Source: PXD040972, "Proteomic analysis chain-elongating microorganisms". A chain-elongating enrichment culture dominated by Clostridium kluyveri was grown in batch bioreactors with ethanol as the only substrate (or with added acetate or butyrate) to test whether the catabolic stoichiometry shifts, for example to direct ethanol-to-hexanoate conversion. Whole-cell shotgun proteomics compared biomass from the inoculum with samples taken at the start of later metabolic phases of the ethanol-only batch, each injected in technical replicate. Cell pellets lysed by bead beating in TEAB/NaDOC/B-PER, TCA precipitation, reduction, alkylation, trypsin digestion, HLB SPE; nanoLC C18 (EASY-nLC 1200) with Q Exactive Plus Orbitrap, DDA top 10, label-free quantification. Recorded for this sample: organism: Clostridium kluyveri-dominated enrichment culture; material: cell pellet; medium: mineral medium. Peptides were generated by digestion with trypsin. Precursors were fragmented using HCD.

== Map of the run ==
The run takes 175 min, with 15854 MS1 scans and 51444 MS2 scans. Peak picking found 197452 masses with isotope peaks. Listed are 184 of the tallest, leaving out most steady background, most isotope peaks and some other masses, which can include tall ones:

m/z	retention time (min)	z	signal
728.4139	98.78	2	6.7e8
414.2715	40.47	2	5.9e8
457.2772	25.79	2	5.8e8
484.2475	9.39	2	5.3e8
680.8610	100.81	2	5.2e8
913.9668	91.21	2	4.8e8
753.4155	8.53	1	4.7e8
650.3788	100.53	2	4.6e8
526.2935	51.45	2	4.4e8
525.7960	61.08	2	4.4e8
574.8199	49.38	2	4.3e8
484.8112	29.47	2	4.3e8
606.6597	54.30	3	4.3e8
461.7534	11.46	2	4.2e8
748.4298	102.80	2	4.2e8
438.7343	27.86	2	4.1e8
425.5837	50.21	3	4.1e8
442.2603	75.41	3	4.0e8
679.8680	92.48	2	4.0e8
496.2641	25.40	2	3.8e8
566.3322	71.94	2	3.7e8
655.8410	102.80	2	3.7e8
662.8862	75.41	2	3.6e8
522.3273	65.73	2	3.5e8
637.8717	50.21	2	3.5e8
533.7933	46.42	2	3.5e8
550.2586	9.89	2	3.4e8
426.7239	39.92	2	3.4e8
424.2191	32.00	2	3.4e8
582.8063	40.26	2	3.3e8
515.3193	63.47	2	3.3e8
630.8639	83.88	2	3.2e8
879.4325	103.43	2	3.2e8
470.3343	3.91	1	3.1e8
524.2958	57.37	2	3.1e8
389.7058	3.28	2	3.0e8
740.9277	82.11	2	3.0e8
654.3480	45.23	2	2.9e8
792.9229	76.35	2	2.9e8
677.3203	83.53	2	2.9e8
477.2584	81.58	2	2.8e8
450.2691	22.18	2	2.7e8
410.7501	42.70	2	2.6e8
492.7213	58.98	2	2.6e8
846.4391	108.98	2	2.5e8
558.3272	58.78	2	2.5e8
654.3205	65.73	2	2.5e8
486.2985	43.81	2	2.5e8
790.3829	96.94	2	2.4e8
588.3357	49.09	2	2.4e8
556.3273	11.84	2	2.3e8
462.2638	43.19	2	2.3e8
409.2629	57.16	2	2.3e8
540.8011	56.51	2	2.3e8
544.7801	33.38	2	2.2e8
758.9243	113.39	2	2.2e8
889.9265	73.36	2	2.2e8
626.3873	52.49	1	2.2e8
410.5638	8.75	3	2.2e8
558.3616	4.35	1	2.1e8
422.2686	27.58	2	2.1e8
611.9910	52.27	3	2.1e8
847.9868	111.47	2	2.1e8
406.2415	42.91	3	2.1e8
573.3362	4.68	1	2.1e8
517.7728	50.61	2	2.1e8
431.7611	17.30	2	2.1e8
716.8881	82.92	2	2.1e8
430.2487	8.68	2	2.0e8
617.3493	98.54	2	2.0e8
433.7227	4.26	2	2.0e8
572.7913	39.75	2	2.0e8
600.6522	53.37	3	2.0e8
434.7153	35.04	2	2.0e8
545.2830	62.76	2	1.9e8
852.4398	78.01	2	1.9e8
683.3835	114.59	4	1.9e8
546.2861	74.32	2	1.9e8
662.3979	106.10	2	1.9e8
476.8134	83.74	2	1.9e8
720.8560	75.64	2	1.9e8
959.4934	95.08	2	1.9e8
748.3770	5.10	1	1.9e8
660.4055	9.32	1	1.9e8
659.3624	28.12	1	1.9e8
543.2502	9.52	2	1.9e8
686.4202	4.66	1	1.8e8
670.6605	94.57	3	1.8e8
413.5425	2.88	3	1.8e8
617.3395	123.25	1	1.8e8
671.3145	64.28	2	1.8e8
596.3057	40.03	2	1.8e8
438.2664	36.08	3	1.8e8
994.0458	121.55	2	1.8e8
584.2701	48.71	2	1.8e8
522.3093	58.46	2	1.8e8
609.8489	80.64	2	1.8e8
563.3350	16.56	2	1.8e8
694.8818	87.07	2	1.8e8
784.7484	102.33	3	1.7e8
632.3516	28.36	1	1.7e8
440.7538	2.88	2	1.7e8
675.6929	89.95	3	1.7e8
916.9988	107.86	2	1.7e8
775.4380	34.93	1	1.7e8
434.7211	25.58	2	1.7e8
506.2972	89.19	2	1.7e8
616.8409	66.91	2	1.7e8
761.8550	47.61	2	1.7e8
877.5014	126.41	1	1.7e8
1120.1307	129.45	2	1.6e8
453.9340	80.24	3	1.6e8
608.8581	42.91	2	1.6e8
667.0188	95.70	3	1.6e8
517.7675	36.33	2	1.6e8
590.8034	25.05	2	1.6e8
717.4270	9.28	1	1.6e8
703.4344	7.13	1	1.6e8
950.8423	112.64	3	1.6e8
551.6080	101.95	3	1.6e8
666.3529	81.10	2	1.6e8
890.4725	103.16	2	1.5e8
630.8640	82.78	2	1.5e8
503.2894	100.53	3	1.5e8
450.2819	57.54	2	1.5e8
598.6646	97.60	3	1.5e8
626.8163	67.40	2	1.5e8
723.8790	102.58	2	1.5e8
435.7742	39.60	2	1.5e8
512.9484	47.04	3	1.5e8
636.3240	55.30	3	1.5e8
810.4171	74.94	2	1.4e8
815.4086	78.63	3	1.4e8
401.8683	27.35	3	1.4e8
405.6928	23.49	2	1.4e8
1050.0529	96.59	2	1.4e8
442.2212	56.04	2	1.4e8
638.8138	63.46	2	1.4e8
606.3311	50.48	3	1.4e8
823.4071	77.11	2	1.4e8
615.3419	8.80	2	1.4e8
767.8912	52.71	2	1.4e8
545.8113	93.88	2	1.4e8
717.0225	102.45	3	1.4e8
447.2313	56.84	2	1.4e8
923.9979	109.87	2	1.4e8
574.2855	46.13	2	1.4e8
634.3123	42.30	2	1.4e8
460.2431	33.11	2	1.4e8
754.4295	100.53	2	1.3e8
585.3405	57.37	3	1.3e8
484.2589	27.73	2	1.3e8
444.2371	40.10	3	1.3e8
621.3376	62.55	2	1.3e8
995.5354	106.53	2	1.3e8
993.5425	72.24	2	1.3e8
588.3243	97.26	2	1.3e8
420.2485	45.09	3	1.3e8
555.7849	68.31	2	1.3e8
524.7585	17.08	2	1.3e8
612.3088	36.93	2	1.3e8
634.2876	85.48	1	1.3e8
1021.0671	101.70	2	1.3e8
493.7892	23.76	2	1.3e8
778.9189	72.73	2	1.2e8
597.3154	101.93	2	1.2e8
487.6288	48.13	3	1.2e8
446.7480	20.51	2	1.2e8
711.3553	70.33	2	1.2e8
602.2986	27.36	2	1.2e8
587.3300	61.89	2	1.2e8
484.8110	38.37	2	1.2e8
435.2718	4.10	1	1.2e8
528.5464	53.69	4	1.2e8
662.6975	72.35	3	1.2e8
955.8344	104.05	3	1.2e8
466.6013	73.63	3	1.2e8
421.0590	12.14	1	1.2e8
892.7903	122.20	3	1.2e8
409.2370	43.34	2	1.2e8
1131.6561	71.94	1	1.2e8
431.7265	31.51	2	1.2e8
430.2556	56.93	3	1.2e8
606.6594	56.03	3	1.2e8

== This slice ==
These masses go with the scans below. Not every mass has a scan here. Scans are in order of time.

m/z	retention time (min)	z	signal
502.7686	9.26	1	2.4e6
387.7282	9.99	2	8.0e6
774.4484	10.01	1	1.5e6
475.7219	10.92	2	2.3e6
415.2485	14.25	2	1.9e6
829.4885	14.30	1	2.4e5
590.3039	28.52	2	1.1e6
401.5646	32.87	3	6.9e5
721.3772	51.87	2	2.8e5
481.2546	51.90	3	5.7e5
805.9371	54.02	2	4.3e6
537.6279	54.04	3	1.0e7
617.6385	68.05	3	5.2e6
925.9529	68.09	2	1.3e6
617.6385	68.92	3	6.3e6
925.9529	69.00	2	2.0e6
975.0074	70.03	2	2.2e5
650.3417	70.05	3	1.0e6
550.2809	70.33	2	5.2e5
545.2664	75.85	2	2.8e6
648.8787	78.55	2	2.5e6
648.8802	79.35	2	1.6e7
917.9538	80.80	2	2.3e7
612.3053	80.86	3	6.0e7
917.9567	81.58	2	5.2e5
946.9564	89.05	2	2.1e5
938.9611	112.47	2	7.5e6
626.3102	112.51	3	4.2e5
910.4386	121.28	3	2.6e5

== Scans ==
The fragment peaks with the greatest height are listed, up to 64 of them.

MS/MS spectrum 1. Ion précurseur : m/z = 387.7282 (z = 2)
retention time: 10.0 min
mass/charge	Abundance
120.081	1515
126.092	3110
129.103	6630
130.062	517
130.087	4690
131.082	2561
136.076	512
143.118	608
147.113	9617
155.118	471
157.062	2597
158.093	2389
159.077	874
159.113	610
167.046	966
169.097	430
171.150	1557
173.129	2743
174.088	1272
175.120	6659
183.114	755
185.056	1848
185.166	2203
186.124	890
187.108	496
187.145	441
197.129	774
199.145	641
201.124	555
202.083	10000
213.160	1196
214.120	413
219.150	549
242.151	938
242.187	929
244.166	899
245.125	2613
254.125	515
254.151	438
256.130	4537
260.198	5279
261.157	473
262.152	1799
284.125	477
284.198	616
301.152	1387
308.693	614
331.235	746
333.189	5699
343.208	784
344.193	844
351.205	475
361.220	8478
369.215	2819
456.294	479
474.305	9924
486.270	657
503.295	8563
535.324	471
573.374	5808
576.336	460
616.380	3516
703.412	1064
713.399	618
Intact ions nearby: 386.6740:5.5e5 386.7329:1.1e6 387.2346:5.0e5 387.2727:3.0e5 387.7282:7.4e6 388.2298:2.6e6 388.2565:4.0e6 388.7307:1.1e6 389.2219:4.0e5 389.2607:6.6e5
Candidate: SNVIVSR
Match confidence: 0.98
Competing matches: n/a
Fragment annotation:
158.093 → y1-NH3
174.088 → a2
175.120 → y1
185.056 → b2-NH3
202.083 → b2
245.125 → y2-NH3
262.152 → y2
284.125 → b3-NH3
301.152 → b3
343.208 → y3-H2O
344.193 → y3-NH3
361.220 → y3
456.294 → y4-H2O
474.305 → y4
573.374 → y5

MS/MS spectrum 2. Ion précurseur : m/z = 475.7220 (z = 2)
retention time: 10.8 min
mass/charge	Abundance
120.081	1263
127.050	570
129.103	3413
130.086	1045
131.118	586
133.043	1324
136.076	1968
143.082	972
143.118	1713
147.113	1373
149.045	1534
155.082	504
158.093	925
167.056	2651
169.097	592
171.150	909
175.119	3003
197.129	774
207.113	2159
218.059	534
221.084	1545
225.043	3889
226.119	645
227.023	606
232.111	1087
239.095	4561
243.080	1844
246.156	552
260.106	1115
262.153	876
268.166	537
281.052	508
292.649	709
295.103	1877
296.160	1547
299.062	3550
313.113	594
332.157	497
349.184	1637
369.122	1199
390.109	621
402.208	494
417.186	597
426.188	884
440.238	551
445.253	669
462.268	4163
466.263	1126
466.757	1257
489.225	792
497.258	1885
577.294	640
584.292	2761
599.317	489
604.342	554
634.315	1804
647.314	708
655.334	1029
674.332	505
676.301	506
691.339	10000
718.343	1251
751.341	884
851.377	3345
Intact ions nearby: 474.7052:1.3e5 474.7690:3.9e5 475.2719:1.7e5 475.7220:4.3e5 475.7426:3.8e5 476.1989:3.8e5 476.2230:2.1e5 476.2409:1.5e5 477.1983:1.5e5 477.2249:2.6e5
Candidate: unknown

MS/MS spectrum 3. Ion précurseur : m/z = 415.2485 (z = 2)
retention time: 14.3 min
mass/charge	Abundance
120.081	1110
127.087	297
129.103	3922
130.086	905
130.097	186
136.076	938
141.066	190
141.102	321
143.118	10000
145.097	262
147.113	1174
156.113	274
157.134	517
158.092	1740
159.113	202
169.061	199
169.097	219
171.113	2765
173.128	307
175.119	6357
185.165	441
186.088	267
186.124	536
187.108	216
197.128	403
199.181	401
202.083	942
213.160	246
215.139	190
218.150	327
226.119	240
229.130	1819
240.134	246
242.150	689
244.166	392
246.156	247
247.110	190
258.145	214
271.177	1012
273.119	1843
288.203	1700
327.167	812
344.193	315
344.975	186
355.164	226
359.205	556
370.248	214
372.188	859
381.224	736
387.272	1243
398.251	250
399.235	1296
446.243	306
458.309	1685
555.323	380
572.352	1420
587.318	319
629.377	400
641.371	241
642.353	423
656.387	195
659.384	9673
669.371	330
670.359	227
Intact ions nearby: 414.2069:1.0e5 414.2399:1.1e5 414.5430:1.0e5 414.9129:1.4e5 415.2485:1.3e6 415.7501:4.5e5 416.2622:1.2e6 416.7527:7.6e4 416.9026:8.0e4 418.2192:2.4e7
Candidate: AVSNAVIR
Match confidence: 0.99
Competing matches: n/a
Fragment annotation:
143.118 → a2
158.092 → y1-NH3
159.113 → int VS-CO
169.097 → int VS-H2O
171.113 → b2
175.119 → y1
185.165 → int VI-CO
186.088 → int NA
187.108 → int VS
202.083 → int SN
213.160 → int VI
240.134 → b3-H2O
258.145 → b3
271.177 → y2-NH3
273.119 → int SNA
288.203 → y2
344.193 → a4
355.164 → b4-NH3
370.248 → y3-NH3
372.188 → b4
387.272 → y3
458.309 → y4
555.323 → y5-NH3
572.352 → y5
641.371 → y6-H2O
642.353 → y6-NH3
659.384 → y6

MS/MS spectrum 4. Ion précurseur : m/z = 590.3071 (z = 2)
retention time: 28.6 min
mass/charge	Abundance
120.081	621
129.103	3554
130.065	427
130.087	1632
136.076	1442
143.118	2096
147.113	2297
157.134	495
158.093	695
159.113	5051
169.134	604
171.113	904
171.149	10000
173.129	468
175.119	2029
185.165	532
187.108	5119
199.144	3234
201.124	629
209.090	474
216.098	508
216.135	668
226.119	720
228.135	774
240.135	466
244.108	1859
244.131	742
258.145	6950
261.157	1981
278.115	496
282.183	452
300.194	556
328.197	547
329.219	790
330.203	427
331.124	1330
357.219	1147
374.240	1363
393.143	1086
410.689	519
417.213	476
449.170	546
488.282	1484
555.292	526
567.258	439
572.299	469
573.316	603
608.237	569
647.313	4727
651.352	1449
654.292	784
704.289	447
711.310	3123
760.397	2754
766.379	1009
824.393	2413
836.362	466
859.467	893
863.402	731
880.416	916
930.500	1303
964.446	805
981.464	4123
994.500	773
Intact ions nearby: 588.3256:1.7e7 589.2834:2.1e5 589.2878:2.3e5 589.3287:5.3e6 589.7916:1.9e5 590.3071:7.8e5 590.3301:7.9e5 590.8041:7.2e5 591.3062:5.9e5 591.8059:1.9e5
Candidate: VVTNDYNLNK
Match confidence: 0.90
Competing matches: n/a
Fragment annotation:
129.103 → y1-H2O
130.087 → y1-NH3
136.076 → imm. Y
147.113 → y1
171.149 → a2
199.144 → b2
244.131 → y2-NH3
261.157 → y2
282.183 → b3-H2O
300.194 → b3
331.124 → int TND
357.219 → y3-NH3
374.240 → y3
393.143 → int NDY
488.282 → y4
651.352 → y5
766.379 → y6
880.416 → y7
964.446 → y8-NH3
981.464 → y8

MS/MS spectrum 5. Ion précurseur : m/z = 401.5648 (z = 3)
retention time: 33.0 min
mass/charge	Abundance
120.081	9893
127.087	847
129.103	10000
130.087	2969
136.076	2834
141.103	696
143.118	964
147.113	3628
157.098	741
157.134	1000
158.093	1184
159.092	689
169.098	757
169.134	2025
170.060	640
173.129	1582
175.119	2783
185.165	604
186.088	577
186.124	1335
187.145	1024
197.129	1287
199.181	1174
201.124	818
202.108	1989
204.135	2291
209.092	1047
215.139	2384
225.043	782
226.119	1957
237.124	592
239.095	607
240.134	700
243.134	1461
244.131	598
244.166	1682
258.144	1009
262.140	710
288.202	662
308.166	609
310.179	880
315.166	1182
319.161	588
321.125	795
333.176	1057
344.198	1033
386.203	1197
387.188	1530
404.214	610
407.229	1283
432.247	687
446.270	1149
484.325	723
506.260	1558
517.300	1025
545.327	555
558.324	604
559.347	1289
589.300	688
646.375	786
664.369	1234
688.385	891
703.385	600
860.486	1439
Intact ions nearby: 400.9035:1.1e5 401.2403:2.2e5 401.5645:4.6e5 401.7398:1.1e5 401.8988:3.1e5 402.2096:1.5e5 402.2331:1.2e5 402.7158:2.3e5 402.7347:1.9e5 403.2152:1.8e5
Candidate: VDKPVFIQEK
Match confidence: 0.99
Competing matches: n/a
Fragment annotation:
120.081 → imm. F
129.103 → y1-H2O
130.087 → y1-NH3
147.113 → y1
258.144 → y2-H2O
344.198 → int PVF
386.203 → y3-H2O
387.188 → y3-NH3
404.214 → y3
517.300 → y4
664.369 → y5
860.486 → y7

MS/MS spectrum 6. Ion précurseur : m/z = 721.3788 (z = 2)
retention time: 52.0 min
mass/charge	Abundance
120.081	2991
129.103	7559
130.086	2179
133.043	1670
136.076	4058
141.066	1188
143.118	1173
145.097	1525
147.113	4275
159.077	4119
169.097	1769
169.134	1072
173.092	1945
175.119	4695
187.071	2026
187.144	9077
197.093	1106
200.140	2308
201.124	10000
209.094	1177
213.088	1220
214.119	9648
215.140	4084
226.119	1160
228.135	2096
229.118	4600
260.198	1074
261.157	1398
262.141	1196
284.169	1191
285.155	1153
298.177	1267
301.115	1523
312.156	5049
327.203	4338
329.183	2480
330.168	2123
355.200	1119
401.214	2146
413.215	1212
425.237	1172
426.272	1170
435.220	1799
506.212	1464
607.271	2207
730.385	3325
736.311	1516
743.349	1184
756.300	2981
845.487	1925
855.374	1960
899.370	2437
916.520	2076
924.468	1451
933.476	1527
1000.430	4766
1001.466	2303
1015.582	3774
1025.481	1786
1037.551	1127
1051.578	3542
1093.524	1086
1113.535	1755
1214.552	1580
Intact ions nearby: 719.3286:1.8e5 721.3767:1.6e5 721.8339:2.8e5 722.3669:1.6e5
Candidate: TINLGTVC[+57.0215]AVEHK
Match confidence: 0.99
Competing matches: n/a
Fragment annotation:
129.103 → y1-H2O
130.086 → y1-NH3
133.043 → imm. C(cam)
147.113 → y1
187.144 → a2
215.140 → b2
284.169 → y2
312.156 → b3-NH3
329.183 → b3
413.215 → y3
425.237 → b4-NH3
743.349 → y6
Likely co-fragmented peptide: DITLTYEGDSSNK [z=2] - b2 229.118, y2 261.157, b3 330.168, y4 435.220, y6 607.271, y7 736.311, y8 899.370, y11 1214.552

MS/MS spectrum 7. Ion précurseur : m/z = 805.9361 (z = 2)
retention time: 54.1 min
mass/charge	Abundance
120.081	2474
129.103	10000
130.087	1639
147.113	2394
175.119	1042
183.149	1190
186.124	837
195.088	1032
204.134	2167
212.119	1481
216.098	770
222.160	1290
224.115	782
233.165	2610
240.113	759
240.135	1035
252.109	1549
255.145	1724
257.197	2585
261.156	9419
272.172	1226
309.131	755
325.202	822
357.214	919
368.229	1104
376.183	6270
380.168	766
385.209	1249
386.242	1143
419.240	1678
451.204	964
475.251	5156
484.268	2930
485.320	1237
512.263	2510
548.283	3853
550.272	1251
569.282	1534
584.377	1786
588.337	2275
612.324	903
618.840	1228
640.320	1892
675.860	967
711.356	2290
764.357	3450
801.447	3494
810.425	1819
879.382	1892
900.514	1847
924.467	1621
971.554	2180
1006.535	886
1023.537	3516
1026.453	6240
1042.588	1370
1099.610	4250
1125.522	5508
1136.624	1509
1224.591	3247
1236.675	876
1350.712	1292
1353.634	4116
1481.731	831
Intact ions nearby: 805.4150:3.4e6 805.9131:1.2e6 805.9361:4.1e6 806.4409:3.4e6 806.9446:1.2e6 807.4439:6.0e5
Candidate: FIGGHGAAVGGVIVDGGK
Match confidence: 0.99
Competing matches: n/a
Fragment annotation:
120.081 → imm. F
129.103 → y1-H2O
130.087 → y1-NH3
147.113 → y1
186.124 → y2-H2O
195.088 → int GH
204.134 → y2
233.165 → a2
252.109 → int GGH
261.156 → b2
309.131 → int GGHG
376.183 → y4
385.209 → int IVDG
475.251 → y5
484.268 → a5
512.263 → b5
569.282 → b6
588.337 → y6
612.324 → a7
618.840 → y14(2+)
640.320 → b7
675.860 → b15(2+)
711.356 → b8
801.447 → y9
810.425 → b9
900.514 → y10
924.467 → b11
971.554 → y11
1023.537 → b12
1042.588 → y12
1099.610 → y13
1136.624 → b13
1236.675 → y14
1350.712 → b15

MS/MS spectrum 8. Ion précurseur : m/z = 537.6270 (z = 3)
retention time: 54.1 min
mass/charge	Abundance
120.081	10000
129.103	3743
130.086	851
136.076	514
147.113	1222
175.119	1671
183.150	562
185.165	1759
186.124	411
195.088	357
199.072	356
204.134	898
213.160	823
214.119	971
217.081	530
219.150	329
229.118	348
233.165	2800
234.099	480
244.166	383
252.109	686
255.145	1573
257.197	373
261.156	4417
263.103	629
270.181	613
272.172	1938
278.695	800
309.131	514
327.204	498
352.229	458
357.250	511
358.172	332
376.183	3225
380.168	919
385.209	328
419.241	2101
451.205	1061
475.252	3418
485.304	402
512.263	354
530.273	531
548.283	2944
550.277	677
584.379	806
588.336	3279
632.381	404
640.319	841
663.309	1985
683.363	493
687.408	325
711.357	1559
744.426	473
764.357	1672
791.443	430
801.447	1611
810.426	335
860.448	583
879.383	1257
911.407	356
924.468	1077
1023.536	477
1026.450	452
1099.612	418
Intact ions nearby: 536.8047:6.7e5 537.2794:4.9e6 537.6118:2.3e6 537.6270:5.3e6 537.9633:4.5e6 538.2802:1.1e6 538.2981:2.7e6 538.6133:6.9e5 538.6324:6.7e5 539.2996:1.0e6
Same neutral mass as scan 7, in a different charge state and at about the same time. Recurring here: scan 7's b12, y1, y2, y4, y5, y6, y9 and y13.
Candidate: FIGGHGAAVGGVIVDGGK
Match confidence: 0.99
Competing matches: n/a
Fragment annotation:
120.081 → imm. F
129.103 → y1-H2O
130.086 → y1-NH3
147.113 → y1
185.165 → int VI-CO
186.124 → y2-H2O
195.088 → int GH
204.134 → y2
213.160 → int VI
214.119 → int VGG
233.165 → a2
252.109 → int GGH
270.181 → int GVI
309.131 → int GGHG
327.204 → int GGVI
358.172 → y4-H2O
376.183 → y4
385.209 → int IVDG
475.252 → y5
512.263 → b5
588.336 → y6
640.319 → b7
683.363 → a8
687.408 → y7
711.357 → b8
744.426 → y8
801.447 → y9
810.426 → b9
924.468 → b11
1023.536 → b12
1099.612 → y13

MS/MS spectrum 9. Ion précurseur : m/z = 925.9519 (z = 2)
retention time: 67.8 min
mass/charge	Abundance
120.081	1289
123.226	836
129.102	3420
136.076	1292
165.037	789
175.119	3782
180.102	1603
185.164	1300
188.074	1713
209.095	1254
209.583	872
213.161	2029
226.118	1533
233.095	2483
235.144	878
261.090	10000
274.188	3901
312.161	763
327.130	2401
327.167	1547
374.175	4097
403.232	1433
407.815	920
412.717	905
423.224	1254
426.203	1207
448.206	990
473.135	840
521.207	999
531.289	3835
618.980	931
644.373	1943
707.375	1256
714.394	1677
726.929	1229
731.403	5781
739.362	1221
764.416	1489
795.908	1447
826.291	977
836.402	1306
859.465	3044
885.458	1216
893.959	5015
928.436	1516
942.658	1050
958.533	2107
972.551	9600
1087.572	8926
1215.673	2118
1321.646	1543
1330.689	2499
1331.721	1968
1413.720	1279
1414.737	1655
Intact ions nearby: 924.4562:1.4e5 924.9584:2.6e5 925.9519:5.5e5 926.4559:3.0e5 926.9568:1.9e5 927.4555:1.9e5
Candidate: MEIM[+15.9949]DKDLQSIQEVR
Match confidence: 0.99
Competing matches: n/a
Fragment annotation:
175.119 → y1
233.095 → a2
261.090 → b2
274.188 → y2
374.175 → b3
403.232 → y3
521.207 → b4
531.289 → y4
644.373 → y5
707.375 → y12-CH4SO(2+)
731.403 → y6
739.362 → y12(2+)
795.908 → y13(2+)
859.465 → y7
893.959 → p-CH4SO(2+)
972.551 → y8
1087.572 → y9
1215.673 → y10
1330.689 → y11

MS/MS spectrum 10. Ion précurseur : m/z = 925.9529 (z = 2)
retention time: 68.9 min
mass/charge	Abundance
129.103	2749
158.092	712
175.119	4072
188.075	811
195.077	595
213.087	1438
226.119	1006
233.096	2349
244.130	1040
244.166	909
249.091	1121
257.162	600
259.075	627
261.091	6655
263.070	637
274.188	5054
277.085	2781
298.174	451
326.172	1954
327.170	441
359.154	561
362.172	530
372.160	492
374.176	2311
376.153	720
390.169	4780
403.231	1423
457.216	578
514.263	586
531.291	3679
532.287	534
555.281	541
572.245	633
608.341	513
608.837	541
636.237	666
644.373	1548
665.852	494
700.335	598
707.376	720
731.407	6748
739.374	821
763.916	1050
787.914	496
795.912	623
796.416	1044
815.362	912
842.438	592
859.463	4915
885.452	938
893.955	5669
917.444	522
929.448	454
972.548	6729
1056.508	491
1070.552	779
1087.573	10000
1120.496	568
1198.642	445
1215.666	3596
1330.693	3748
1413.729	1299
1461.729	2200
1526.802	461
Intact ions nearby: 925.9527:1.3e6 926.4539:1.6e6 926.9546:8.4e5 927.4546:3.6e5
Same precursor as scan 9. A modification may sit on another residue here, which would move the fragments between the two sites. Shared peaks include that scan's y4, y5, y6, y7, y8, y9, y10 and y11.
Candidate: M[+15.9949]EIMDKDLQSIQEVR
Match confidence: 0.95
Competing matches: n/a
Fragment annotation:
158.092 → y1-NH3
175.119 → y1
213.087 → b2-CH4SO
244.130 → int DK
249.091 → a2
257.162 → y2-NH3
259.075 → b2-H2O
274.188 → y2
277.085 → b2
326.172 → b3-CH4SO
359.154 → int DKD
362.172 → a3
372.160 → b3-H2O
374.176 → int EIM
390.169 → b3
403.231 → y3
514.263 → y4-NH3
531.291 → y4
608.341 → y10(2+)
608.837 → y10(2+) iso1
636.237 → b5
644.373 → y5
665.852 → y11(2+)
700.335 → b6-CH4SO
731.407 → y6
787.914 → y13(2+)
815.362 → b7-CH4SO
842.438 → y7-NH3
859.463 → y7
893.955 → p-CH4SO(2+)
917.444 → p-NH3(2+)
972.548 → y8
1056.508 → b9-CH4SO
1070.552 → y9-NH3
1087.573 → y9
1120.496 → b9
1198.642 → y10-NH3
1215.666 → y10
1330.693 → y11
1461.729 → y12

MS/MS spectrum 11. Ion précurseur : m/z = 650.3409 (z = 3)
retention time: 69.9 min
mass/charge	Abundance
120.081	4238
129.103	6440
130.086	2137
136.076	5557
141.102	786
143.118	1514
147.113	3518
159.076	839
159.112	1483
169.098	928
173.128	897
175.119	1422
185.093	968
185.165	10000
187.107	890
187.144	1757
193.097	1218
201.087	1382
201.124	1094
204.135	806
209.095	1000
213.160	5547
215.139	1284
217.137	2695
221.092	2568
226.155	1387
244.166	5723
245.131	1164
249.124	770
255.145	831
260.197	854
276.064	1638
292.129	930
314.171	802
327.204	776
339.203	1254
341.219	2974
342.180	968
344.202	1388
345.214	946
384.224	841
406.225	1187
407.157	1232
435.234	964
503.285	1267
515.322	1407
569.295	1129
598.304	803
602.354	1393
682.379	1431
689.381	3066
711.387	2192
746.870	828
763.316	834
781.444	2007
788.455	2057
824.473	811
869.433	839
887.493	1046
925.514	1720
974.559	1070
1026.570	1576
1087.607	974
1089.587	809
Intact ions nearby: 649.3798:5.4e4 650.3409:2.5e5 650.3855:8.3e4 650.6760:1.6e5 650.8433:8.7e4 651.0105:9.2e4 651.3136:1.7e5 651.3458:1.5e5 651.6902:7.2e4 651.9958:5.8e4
Candidate: IVMIC[+57.0215]DKDSVVSVTGTPK
Match confidence: 0.99
Competing matches: n/a
Fragment annotation:
129.103 → y1-H2O
130.086 → y1-NH3
147.113 → y1
185.165 → a2
213.160 → b2
226.155 → y2-H2O
244.166 → y2
327.204 → y3-H2O
344.202 → b3
345.214 → y3
384.224 → y4-H2O
503.285 → y5
602.354 → y6
689.381 → y7
746.870 → y14(2+)
788.455 → y8
974.559 → y10
1089.587 → y11

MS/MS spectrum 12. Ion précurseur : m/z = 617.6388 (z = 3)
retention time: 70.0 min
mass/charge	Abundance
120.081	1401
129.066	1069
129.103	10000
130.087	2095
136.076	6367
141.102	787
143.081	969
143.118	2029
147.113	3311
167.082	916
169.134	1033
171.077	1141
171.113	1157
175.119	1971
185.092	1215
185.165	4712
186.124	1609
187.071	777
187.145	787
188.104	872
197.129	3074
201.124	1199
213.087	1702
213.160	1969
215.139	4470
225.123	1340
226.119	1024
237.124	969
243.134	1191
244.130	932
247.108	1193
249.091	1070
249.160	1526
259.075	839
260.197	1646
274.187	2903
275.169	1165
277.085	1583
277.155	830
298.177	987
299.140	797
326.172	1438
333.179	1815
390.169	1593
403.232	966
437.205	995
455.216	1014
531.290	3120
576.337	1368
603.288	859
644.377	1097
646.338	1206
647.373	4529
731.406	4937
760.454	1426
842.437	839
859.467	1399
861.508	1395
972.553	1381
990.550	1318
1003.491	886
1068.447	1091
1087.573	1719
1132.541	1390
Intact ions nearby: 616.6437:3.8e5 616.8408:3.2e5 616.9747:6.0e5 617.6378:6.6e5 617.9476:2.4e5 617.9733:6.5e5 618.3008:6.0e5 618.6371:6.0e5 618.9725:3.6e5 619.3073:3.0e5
Same neutral mass as scan 10, in a different charge state. Shared peaks include that scan's y2, y3, y4, y5, y6, y7, y8 and y9.
Candidate: M[+15.9949]EIMDKDLQSIQEVR
Match confidence: 0.99
Competing matches: n/a
Fragment annotation:
175.119 → y1
213.087 → b2-CH4SO
249.091 → a2
259.075 → b2-H2O
274.187 → y2
277.085 → b2
326.172 → b3-CH4SO
390.169 → b3
403.232 → y3
531.290 → y4
644.377 → y5
731.406 → y6
842.437 → y7-NH3
859.467 → y7
972.553 → y8
1087.573 → y9

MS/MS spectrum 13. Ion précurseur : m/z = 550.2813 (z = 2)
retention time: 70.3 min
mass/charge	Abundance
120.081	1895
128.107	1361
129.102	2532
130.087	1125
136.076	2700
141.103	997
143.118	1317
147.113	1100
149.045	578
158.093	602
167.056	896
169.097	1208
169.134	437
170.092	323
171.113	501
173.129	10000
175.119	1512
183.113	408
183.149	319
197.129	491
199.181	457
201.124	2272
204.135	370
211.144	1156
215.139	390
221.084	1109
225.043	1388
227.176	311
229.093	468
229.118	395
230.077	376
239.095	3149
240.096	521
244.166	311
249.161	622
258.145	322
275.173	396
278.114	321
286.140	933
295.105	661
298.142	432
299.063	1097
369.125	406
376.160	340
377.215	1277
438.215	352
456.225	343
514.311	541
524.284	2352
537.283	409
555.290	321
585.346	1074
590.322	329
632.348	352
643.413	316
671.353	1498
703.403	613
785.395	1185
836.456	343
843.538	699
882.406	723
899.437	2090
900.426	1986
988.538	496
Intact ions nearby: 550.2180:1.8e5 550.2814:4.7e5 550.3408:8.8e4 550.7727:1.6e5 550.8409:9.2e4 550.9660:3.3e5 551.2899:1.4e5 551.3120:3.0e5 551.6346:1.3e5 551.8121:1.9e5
Candidate: SLNNFFTTR
Match confidence: 0.99
Competing matches: n/a
Fragment annotation:
120.081 → imm. F
158.093 → y1-NH3
173.129 → a2
175.119 → y1
183.113 → b2-H2O
201.124 → b2
298.142 → b3-NH3
376.160 → int NNF
377.215 → y3
524.284 → y4
671.353 → y5
785.395 → y6
882.406 → y7-NH3
899.437 → y7

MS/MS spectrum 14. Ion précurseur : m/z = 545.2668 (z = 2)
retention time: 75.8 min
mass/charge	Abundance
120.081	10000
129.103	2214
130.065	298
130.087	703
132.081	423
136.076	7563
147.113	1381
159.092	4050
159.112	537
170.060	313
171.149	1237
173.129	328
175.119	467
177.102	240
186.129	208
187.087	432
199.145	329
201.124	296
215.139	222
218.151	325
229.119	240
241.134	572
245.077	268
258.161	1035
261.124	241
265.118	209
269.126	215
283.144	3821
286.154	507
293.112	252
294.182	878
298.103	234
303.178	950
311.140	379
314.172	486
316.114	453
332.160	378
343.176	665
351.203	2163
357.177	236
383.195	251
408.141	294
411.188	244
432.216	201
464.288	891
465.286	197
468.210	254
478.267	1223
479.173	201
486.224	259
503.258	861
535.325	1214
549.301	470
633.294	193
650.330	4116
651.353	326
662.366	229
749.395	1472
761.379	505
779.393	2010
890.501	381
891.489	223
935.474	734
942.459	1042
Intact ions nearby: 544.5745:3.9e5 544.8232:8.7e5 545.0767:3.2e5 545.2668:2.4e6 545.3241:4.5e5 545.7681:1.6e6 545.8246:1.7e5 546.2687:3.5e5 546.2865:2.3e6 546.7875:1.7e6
Candidate: FYEDALGFK
Match confidence: 0.99
Competing matches: n/a
Fragment annotation:
120.081 → imm. F
129.103 → y1-H2O
130.087 → y1-NH3
136.076 → imm. Y
147.113 → y1
245.077 → int ED
265.118 → int YE-CO
283.144 → a2
293.112 → int YE
294.182 → y2
298.103 → int EDA-H2O
311.140 → b2
316.114 → int EDA
351.203 → y3
357.177 → int DALG
408.141 → int YED
464.288 → y4
535.325 → y5
761.379 → y7-H2O
779.393 → y7
942.459 → y8

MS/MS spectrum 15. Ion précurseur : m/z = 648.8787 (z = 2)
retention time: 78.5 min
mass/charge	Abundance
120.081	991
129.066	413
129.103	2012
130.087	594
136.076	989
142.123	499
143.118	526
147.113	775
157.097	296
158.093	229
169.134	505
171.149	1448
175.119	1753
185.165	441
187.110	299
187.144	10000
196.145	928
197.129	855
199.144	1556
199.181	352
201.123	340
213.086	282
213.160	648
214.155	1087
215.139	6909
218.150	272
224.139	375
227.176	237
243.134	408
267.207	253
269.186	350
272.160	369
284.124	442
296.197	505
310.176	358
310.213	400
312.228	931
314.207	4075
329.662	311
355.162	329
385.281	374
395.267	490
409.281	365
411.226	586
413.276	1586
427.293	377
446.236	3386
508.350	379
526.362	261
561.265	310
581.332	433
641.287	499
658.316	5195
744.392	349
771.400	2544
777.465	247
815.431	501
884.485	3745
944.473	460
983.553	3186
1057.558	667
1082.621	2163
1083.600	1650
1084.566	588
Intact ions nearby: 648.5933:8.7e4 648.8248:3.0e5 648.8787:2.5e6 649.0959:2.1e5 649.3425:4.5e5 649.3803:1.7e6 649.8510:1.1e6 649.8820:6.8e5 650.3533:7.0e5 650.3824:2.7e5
Candidate: TIVVILPDAAER
Match confidence: 0.99
Competing matches: n/a
Fragment annotation:
158.093 → y1-NH3
171.149 → int VV-CO
175.119 → y1
185.165 → int IV-CO
187.144 → a2
197.129 → b2-H2O
199.144 → int VV
199.181 → int IL-CO
213.086 → int PD
213.160 → int IV
215.139 → b2
227.176 → int IL
284.124 → int PDA
296.197 → b3-H2O
312.228 → int IVV
314.207 → b3
329.662 → y6(2+)
355.162 → int PDAA
385.281 → a4
395.267 → b4-H2O
413.276 → b4
446.236 → y4
508.350 → b5-H2O
526.362 → b5
561.265 → y5
641.287 → y6-NH3
658.316 → y6
771.400 → y7
884.485 → y8
983.553 → y9
1082.621 → y10

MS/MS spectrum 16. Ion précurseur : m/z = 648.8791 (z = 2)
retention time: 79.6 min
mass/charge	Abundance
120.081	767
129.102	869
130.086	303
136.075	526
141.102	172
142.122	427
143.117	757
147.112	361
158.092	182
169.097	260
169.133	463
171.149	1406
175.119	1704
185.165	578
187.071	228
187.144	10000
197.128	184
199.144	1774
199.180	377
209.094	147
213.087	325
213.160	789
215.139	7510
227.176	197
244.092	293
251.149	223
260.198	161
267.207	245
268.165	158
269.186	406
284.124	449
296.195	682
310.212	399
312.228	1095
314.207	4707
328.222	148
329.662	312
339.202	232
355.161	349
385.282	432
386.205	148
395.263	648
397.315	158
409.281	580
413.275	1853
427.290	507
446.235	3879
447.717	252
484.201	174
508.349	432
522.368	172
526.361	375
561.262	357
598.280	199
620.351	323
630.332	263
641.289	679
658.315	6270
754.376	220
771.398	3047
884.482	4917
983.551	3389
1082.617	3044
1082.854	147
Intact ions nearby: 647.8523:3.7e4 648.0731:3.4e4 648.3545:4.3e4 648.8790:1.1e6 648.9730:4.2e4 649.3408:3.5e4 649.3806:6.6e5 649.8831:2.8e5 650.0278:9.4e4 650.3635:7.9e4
The same precursor as scan 15. Shared peaks include scan 15's y4, y5, y6, y6(2+), y7, y8, y9 and y10.
Candidate: TIVVILPDAAER
Match confidence: 0.99
Competing matches: n/a
Fragment annotation:
158.092 → y1-NH3
171.149 → int VV-CO
175.119 → y1
185.165 → int IV-CO
187.071 → int DA
187.144 → a2
197.128 → b2-H2O
199.144 → int VV
199.180 → int IL-CO
213.087 → int PD
213.160 → int IV
215.139 → b2
227.176 → int IL
284.124 → int PDA
296.195 → b3-H2O
312.228 → int IVV
314.207 → b3
329.662 → y6(2+)
355.161 → int PDAA
385.282 → a4
386.205 → y7(2+)
395.263 → b4-H2O
413.275 → b4
446.235 → y4
484.201 → int PDAAE
508.349 → b5-H2O
526.361 → b5
561.262 → y5
641.289 → y6-NH3
658.315 → y6
754.376 → y7-NH3
771.398 → y7
884.482 → y8
983.551 → y9
1082.617 → y10

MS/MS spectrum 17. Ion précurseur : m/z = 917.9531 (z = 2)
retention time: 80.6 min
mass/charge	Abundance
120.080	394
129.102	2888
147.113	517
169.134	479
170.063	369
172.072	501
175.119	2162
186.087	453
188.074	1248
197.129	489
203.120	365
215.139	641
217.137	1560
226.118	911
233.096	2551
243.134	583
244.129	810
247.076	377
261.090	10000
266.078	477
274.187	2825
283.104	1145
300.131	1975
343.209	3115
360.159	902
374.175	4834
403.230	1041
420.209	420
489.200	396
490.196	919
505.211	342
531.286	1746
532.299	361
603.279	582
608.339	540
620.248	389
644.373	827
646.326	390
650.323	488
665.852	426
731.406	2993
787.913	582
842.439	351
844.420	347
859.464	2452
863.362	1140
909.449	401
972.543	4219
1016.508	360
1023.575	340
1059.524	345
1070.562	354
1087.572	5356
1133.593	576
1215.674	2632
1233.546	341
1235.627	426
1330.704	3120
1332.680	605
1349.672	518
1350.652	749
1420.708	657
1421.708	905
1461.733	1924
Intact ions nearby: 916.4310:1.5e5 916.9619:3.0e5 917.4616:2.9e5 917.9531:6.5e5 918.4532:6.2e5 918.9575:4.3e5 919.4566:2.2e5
Against scan 9, this peptide measures about 16.00 Da lighter. Recurring here: scan 9's y4, y5, y6, y7, y8, y9, y10 and y11. Shifted by that mass, divided by the ion's charge: scan 9's b4 to 505.211, y13(2+) to 787.913.
Candidate: MEIMDKDLQSIQEVR
Match confidence: 0.99
Competing matches: n/a
Fragment annotation:
175.119 → y1
215.139 → int EI-CO
233.096 → a2
243.134 → int EI
244.129 → int DK
247.076 → int MD
261.090 → b2
274.187 → y2
360.159 → int IMD
374.175 → b3
403.230 → y3
489.200 → int EIMD
490.196 → int MDKD
505.211 → b4
531.286 → y4
608.339 → y10(2+)
620.248 → b5
644.373 → y5
665.852 → y11(2+)
731.406 → y6
787.913 → y13(2+)
842.439 → y7-NH3
859.464 → y7
863.362 → b7
909.449 → p-NH3(2+)
972.543 → y8
1087.572 → y9
1215.674 → y10
1330.704 → y11
1461.733 → y12

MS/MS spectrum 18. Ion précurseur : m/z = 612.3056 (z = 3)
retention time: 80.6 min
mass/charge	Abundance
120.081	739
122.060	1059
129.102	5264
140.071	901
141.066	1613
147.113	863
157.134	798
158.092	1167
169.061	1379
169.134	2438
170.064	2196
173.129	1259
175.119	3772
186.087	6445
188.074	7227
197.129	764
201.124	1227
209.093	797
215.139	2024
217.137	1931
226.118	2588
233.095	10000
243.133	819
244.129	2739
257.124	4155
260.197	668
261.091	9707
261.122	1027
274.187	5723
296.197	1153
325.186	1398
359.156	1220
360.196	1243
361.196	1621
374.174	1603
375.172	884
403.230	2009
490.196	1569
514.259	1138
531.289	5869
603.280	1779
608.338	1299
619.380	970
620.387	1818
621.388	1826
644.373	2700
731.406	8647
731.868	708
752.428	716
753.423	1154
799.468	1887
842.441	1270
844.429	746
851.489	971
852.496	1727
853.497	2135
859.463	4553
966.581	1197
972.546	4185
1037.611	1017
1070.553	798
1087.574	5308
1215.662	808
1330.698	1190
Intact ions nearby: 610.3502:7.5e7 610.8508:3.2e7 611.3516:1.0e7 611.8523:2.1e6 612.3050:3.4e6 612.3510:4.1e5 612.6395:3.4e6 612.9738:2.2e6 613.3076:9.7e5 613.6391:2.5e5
Same neutral mass as scan 17, at another charge and at about the same time. Recurring here: scan 17's y5, y6, y7, y8, y9, y10, y10(2+) and y11.
Candidate: MEIMDKDLQSIQEVR
Match confidence: 0.99
Competing matches: n/a
Fragment annotation:
158.092 → y1-NH3
173.129 → int SI-CO
175.119 → y1
201.124 → int SI
215.139 → int EI-CO
233.095 → a2
243.133 → int EI
244.129 → int DK
261.091 → b2
274.187 → y2
359.156 → int DKD
374.174 → b3
375.172 → int MDK
403.230 → y3
490.196 → int MDKD
514.259 → y4-NH3
531.289 → y4
608.338 → y10(2+)
644.373 → y5
731.406 → y6
842.441 → y7-NH3
859.463 → y7
972.546 → y8
1070.553 → y9-NH3
1087.574 → y9
1215.662 → y10
1330.698 → y11

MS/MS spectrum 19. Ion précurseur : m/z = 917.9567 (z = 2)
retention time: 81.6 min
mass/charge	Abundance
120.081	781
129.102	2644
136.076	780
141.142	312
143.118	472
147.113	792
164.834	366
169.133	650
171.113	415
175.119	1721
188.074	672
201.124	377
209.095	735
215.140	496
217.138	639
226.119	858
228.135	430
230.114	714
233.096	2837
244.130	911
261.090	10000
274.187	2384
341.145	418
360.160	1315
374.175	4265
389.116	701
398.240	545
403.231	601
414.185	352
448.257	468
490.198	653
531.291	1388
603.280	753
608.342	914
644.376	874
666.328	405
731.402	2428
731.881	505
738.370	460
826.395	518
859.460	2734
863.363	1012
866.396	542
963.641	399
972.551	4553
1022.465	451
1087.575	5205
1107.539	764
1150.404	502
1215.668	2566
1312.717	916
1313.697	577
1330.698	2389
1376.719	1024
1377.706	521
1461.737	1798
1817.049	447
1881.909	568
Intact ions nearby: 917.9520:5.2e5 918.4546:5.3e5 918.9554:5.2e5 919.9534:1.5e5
The same neutral mass as scan 18, in a different charge state. Shared peaks include that scan's y5, y6, y7, y8, y9, y10, y10(2+) and y11.
Candidate: MEIMDKDLQSIQEVR
Match confidence: 0.99
Competing matches: n/a
Fragment annotation:
175.119 → y1
201.124 → int SI
233.096 → a2
244.130 → int DK
261.090 → b2
274.187 → y2
360.160 → int IMD
374.175 → b3
403.231 → y3
490.198 → int MDKD
531.291 → y4
608.342 → y10(2+)
644.376 → y5
731.402 → y6
859.460 → y7
863.363 → b7
972.551 → y8
1087.575 → y9
1215.668 → y10
1330.698 → y11
1461.737 → y12

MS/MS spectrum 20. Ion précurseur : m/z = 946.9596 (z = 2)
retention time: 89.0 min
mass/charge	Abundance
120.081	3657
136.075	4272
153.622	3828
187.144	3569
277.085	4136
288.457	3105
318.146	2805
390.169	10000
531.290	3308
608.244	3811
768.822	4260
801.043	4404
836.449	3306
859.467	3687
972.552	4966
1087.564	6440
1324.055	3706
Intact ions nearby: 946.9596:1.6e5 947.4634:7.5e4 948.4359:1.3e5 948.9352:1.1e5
Against scan 12, the neutral mass is about 42.01 Da heavier. The peaks in common include that scan's b2, b3, y4, y7, y8 and y9.
Candidate: M[+15.9949]EIMDK[+42.0106]DLQSIQEVR
Match confidence: 0.90
Competing matches: n/a
Fragment annotation:
277.085 → b2
390.169 → b3
531.290 → y4
859.467 → y7
972.552 → y8
1087.564 → y9

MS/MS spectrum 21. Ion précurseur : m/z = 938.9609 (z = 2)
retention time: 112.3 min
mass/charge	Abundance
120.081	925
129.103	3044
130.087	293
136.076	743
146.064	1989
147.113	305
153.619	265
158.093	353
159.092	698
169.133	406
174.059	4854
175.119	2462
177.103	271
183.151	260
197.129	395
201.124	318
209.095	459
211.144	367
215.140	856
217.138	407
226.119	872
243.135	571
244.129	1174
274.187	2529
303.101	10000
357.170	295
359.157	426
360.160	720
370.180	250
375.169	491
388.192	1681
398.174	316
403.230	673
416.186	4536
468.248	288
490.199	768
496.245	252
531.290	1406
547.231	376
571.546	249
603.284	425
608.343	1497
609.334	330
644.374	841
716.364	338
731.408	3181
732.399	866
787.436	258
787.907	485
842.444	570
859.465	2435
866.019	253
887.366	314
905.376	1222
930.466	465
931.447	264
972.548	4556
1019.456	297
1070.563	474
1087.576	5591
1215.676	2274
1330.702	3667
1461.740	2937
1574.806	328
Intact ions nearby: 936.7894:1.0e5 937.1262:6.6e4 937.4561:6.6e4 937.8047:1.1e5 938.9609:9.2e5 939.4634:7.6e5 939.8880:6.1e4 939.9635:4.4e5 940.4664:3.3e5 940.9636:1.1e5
Compared with scan 20, this peptide measures about 16.00 Da lighter. The peaks in common include that scan's y4, y7, y8 and y9.
Candidate: [+42.0106]-MEIMDKDLQSIQEVR
Match confidence: 0.99
Competing matches: n/a
Fragment annotation:
146.064 → a1
158.093 → y1-NH3
174.059 → b1
175.119 → y1
201.124 → int SI
215.140 → int EI-CO
243.135 → int EI
244.129 → int DK
274.187 → y2
303.101 → b2
359.157 → int DKD
360.160 → int IMD
375.169 → int MDK
388.192 → a3
398.174 → b3-H2O
403.230 → y3
416.186 → b3
490.199 → int MDKD
531.290 → y4
547.231 → b4
608.343 → y10(2+)
644.374 → y5
731.408 → y6
787.907 → y13(2+)
842.444 → y7-NH3
859.465 → y7
887.366 → b7-H2O
905.376 → b7
972.548 → y8
1087.576 → y9
1215.676 → y10
1330.702 → y11
1461.740 → y12

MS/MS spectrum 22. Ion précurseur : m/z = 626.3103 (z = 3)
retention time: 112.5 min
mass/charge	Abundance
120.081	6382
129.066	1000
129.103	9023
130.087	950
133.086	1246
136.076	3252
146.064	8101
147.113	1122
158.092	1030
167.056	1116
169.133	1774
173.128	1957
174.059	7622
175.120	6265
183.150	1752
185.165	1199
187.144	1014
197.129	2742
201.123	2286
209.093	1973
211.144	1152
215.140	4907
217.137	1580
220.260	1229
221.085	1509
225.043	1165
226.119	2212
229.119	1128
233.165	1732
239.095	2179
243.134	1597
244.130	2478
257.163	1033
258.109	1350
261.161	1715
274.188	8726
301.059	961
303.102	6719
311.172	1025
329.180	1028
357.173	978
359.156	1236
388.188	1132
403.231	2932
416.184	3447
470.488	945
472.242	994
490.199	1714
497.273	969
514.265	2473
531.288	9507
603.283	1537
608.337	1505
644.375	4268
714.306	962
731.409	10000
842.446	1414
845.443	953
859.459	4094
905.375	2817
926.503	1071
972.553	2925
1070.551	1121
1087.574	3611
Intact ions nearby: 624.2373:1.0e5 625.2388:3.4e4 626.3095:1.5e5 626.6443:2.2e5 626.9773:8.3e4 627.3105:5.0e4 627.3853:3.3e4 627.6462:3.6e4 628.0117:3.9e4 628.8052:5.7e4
The same neutral mass as scan 21, in a different charge state and at about the same time. Recurring here: that scan's y3, y4, y5, y6, y7, y8, y9 and y10(2+).
Candidate: [+42.0106]-MEIMDKDLQSIQEVR
Match confidence: 0.99
Competing matches: n/a
Fragment annotation:
146.064 → a1
158.092 → y1-NH3
173.128 → int SI-CO
174.059 → b1
175.120 → y1
201.123 → int SI
215.140 → int EI-CO
229.119 → int DL
243.134 → int EI
244.130 → int DK
257.163 → y2-NH3
258.109 → int QE
274.188 → y2
303.102 → b2
311.172 → int LQS-H2O
329.180 → int LQS
359.156 → int DKD
388.188 → a3
403.231 → y3
416.184 → b3
472.242 → int DKDL
490.199 → int MDKD
514.265 → y4-NH3
531.288 → y4
608.337 → y10(2+)
644.375 → y5
731.409 → y6
842.446 → y7-NH3
859.459 → y7
905.375 → b7
972.553 → y8
1070.551 → y9-NH3
1087.574 → y9

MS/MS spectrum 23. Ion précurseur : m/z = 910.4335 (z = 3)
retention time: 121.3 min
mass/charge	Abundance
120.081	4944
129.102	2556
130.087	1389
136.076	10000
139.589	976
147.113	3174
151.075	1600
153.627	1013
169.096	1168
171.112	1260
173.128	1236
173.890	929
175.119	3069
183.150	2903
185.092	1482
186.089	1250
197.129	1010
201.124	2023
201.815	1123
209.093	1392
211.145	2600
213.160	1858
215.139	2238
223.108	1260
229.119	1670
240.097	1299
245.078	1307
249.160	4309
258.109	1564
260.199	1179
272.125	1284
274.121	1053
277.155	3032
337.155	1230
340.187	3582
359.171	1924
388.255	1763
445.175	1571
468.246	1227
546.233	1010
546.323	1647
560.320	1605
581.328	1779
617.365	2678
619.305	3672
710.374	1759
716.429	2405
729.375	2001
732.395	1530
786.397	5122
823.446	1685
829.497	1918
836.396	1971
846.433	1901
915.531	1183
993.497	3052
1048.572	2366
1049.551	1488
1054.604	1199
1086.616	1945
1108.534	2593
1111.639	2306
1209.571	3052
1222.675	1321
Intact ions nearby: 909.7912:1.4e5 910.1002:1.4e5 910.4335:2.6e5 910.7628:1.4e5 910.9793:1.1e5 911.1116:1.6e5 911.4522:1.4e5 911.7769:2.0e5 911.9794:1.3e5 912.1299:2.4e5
Candidate: ELPLEGALPSMESYTDFNISEVER at M+3
Match confidence: 0.90
Competing matches: n/a
Fragment annotation:
120.081 → imm. F
136.076 → imm. Y
175.119 → y1
215.139 → a2
240.097 → int EGA-H2O
258.109 → int EGA
340.187 → b3
445.175 → int PSME
468.246 → int PLEGA
581.328 → int PLEGAL
619.305 → y5
710.374 → b7
732.395 → y6
823.446 → b8
846.433 → y7
993.497 → y8
1108.534 → y9
1209.571 → y10

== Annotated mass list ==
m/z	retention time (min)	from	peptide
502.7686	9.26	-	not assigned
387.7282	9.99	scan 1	SNVIVSR
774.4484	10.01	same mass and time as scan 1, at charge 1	SNVIVSR
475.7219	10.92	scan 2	not assigned
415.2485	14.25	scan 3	AVSNAVIR
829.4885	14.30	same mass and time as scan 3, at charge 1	AVSNAVIR
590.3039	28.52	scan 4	VVTNDYNLNK
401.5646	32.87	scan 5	VDKPVFIQEK
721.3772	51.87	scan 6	TINLGTVC[+57.0215]AVEHK
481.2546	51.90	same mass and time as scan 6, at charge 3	TINLGTVC[+57.0215]AVEHK
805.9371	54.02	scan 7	FIGGHGAAVGGVIVDGGK
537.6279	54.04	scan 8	FIGGHGAAVGGVIVDGGK
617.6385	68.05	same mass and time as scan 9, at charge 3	MEIM[+15.9949]DKDLQSIQEVR
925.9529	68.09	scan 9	MEIM[+15.9949]DKDLQSIQEVR
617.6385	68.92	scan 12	M[+15.9949]EIMDKDLQSIQEVR
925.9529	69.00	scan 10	M[+15.9949]EIMDKDLQSIQEVR
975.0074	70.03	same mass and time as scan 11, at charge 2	IVMIC[+57.0215]DKDSVVSVTGTPK
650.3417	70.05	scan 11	IVMIC[+57.0215]DKDSVVSVTGTPK
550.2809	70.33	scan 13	SLNNFFTTR
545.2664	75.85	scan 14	FYEDALGFK
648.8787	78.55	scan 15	TIVVILPDAAER
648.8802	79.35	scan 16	TIVVILPDAAER
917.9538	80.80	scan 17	MEIMDKDLQSIQEVR
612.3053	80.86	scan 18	MEIMDKDLQSIQEVR
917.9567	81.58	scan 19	MEIMDKDLQSIQEVR
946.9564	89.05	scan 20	M[+15.9949]EIMDK[+42.0106]DLQSIQEVR
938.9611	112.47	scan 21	[+42.0106]-MEIMDKDLQSIQEVR
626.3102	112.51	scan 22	[+42.0106]-MEIMDKDLQSIQEVR
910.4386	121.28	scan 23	ELPLEGALPSMESYTDFNISEVER at M+3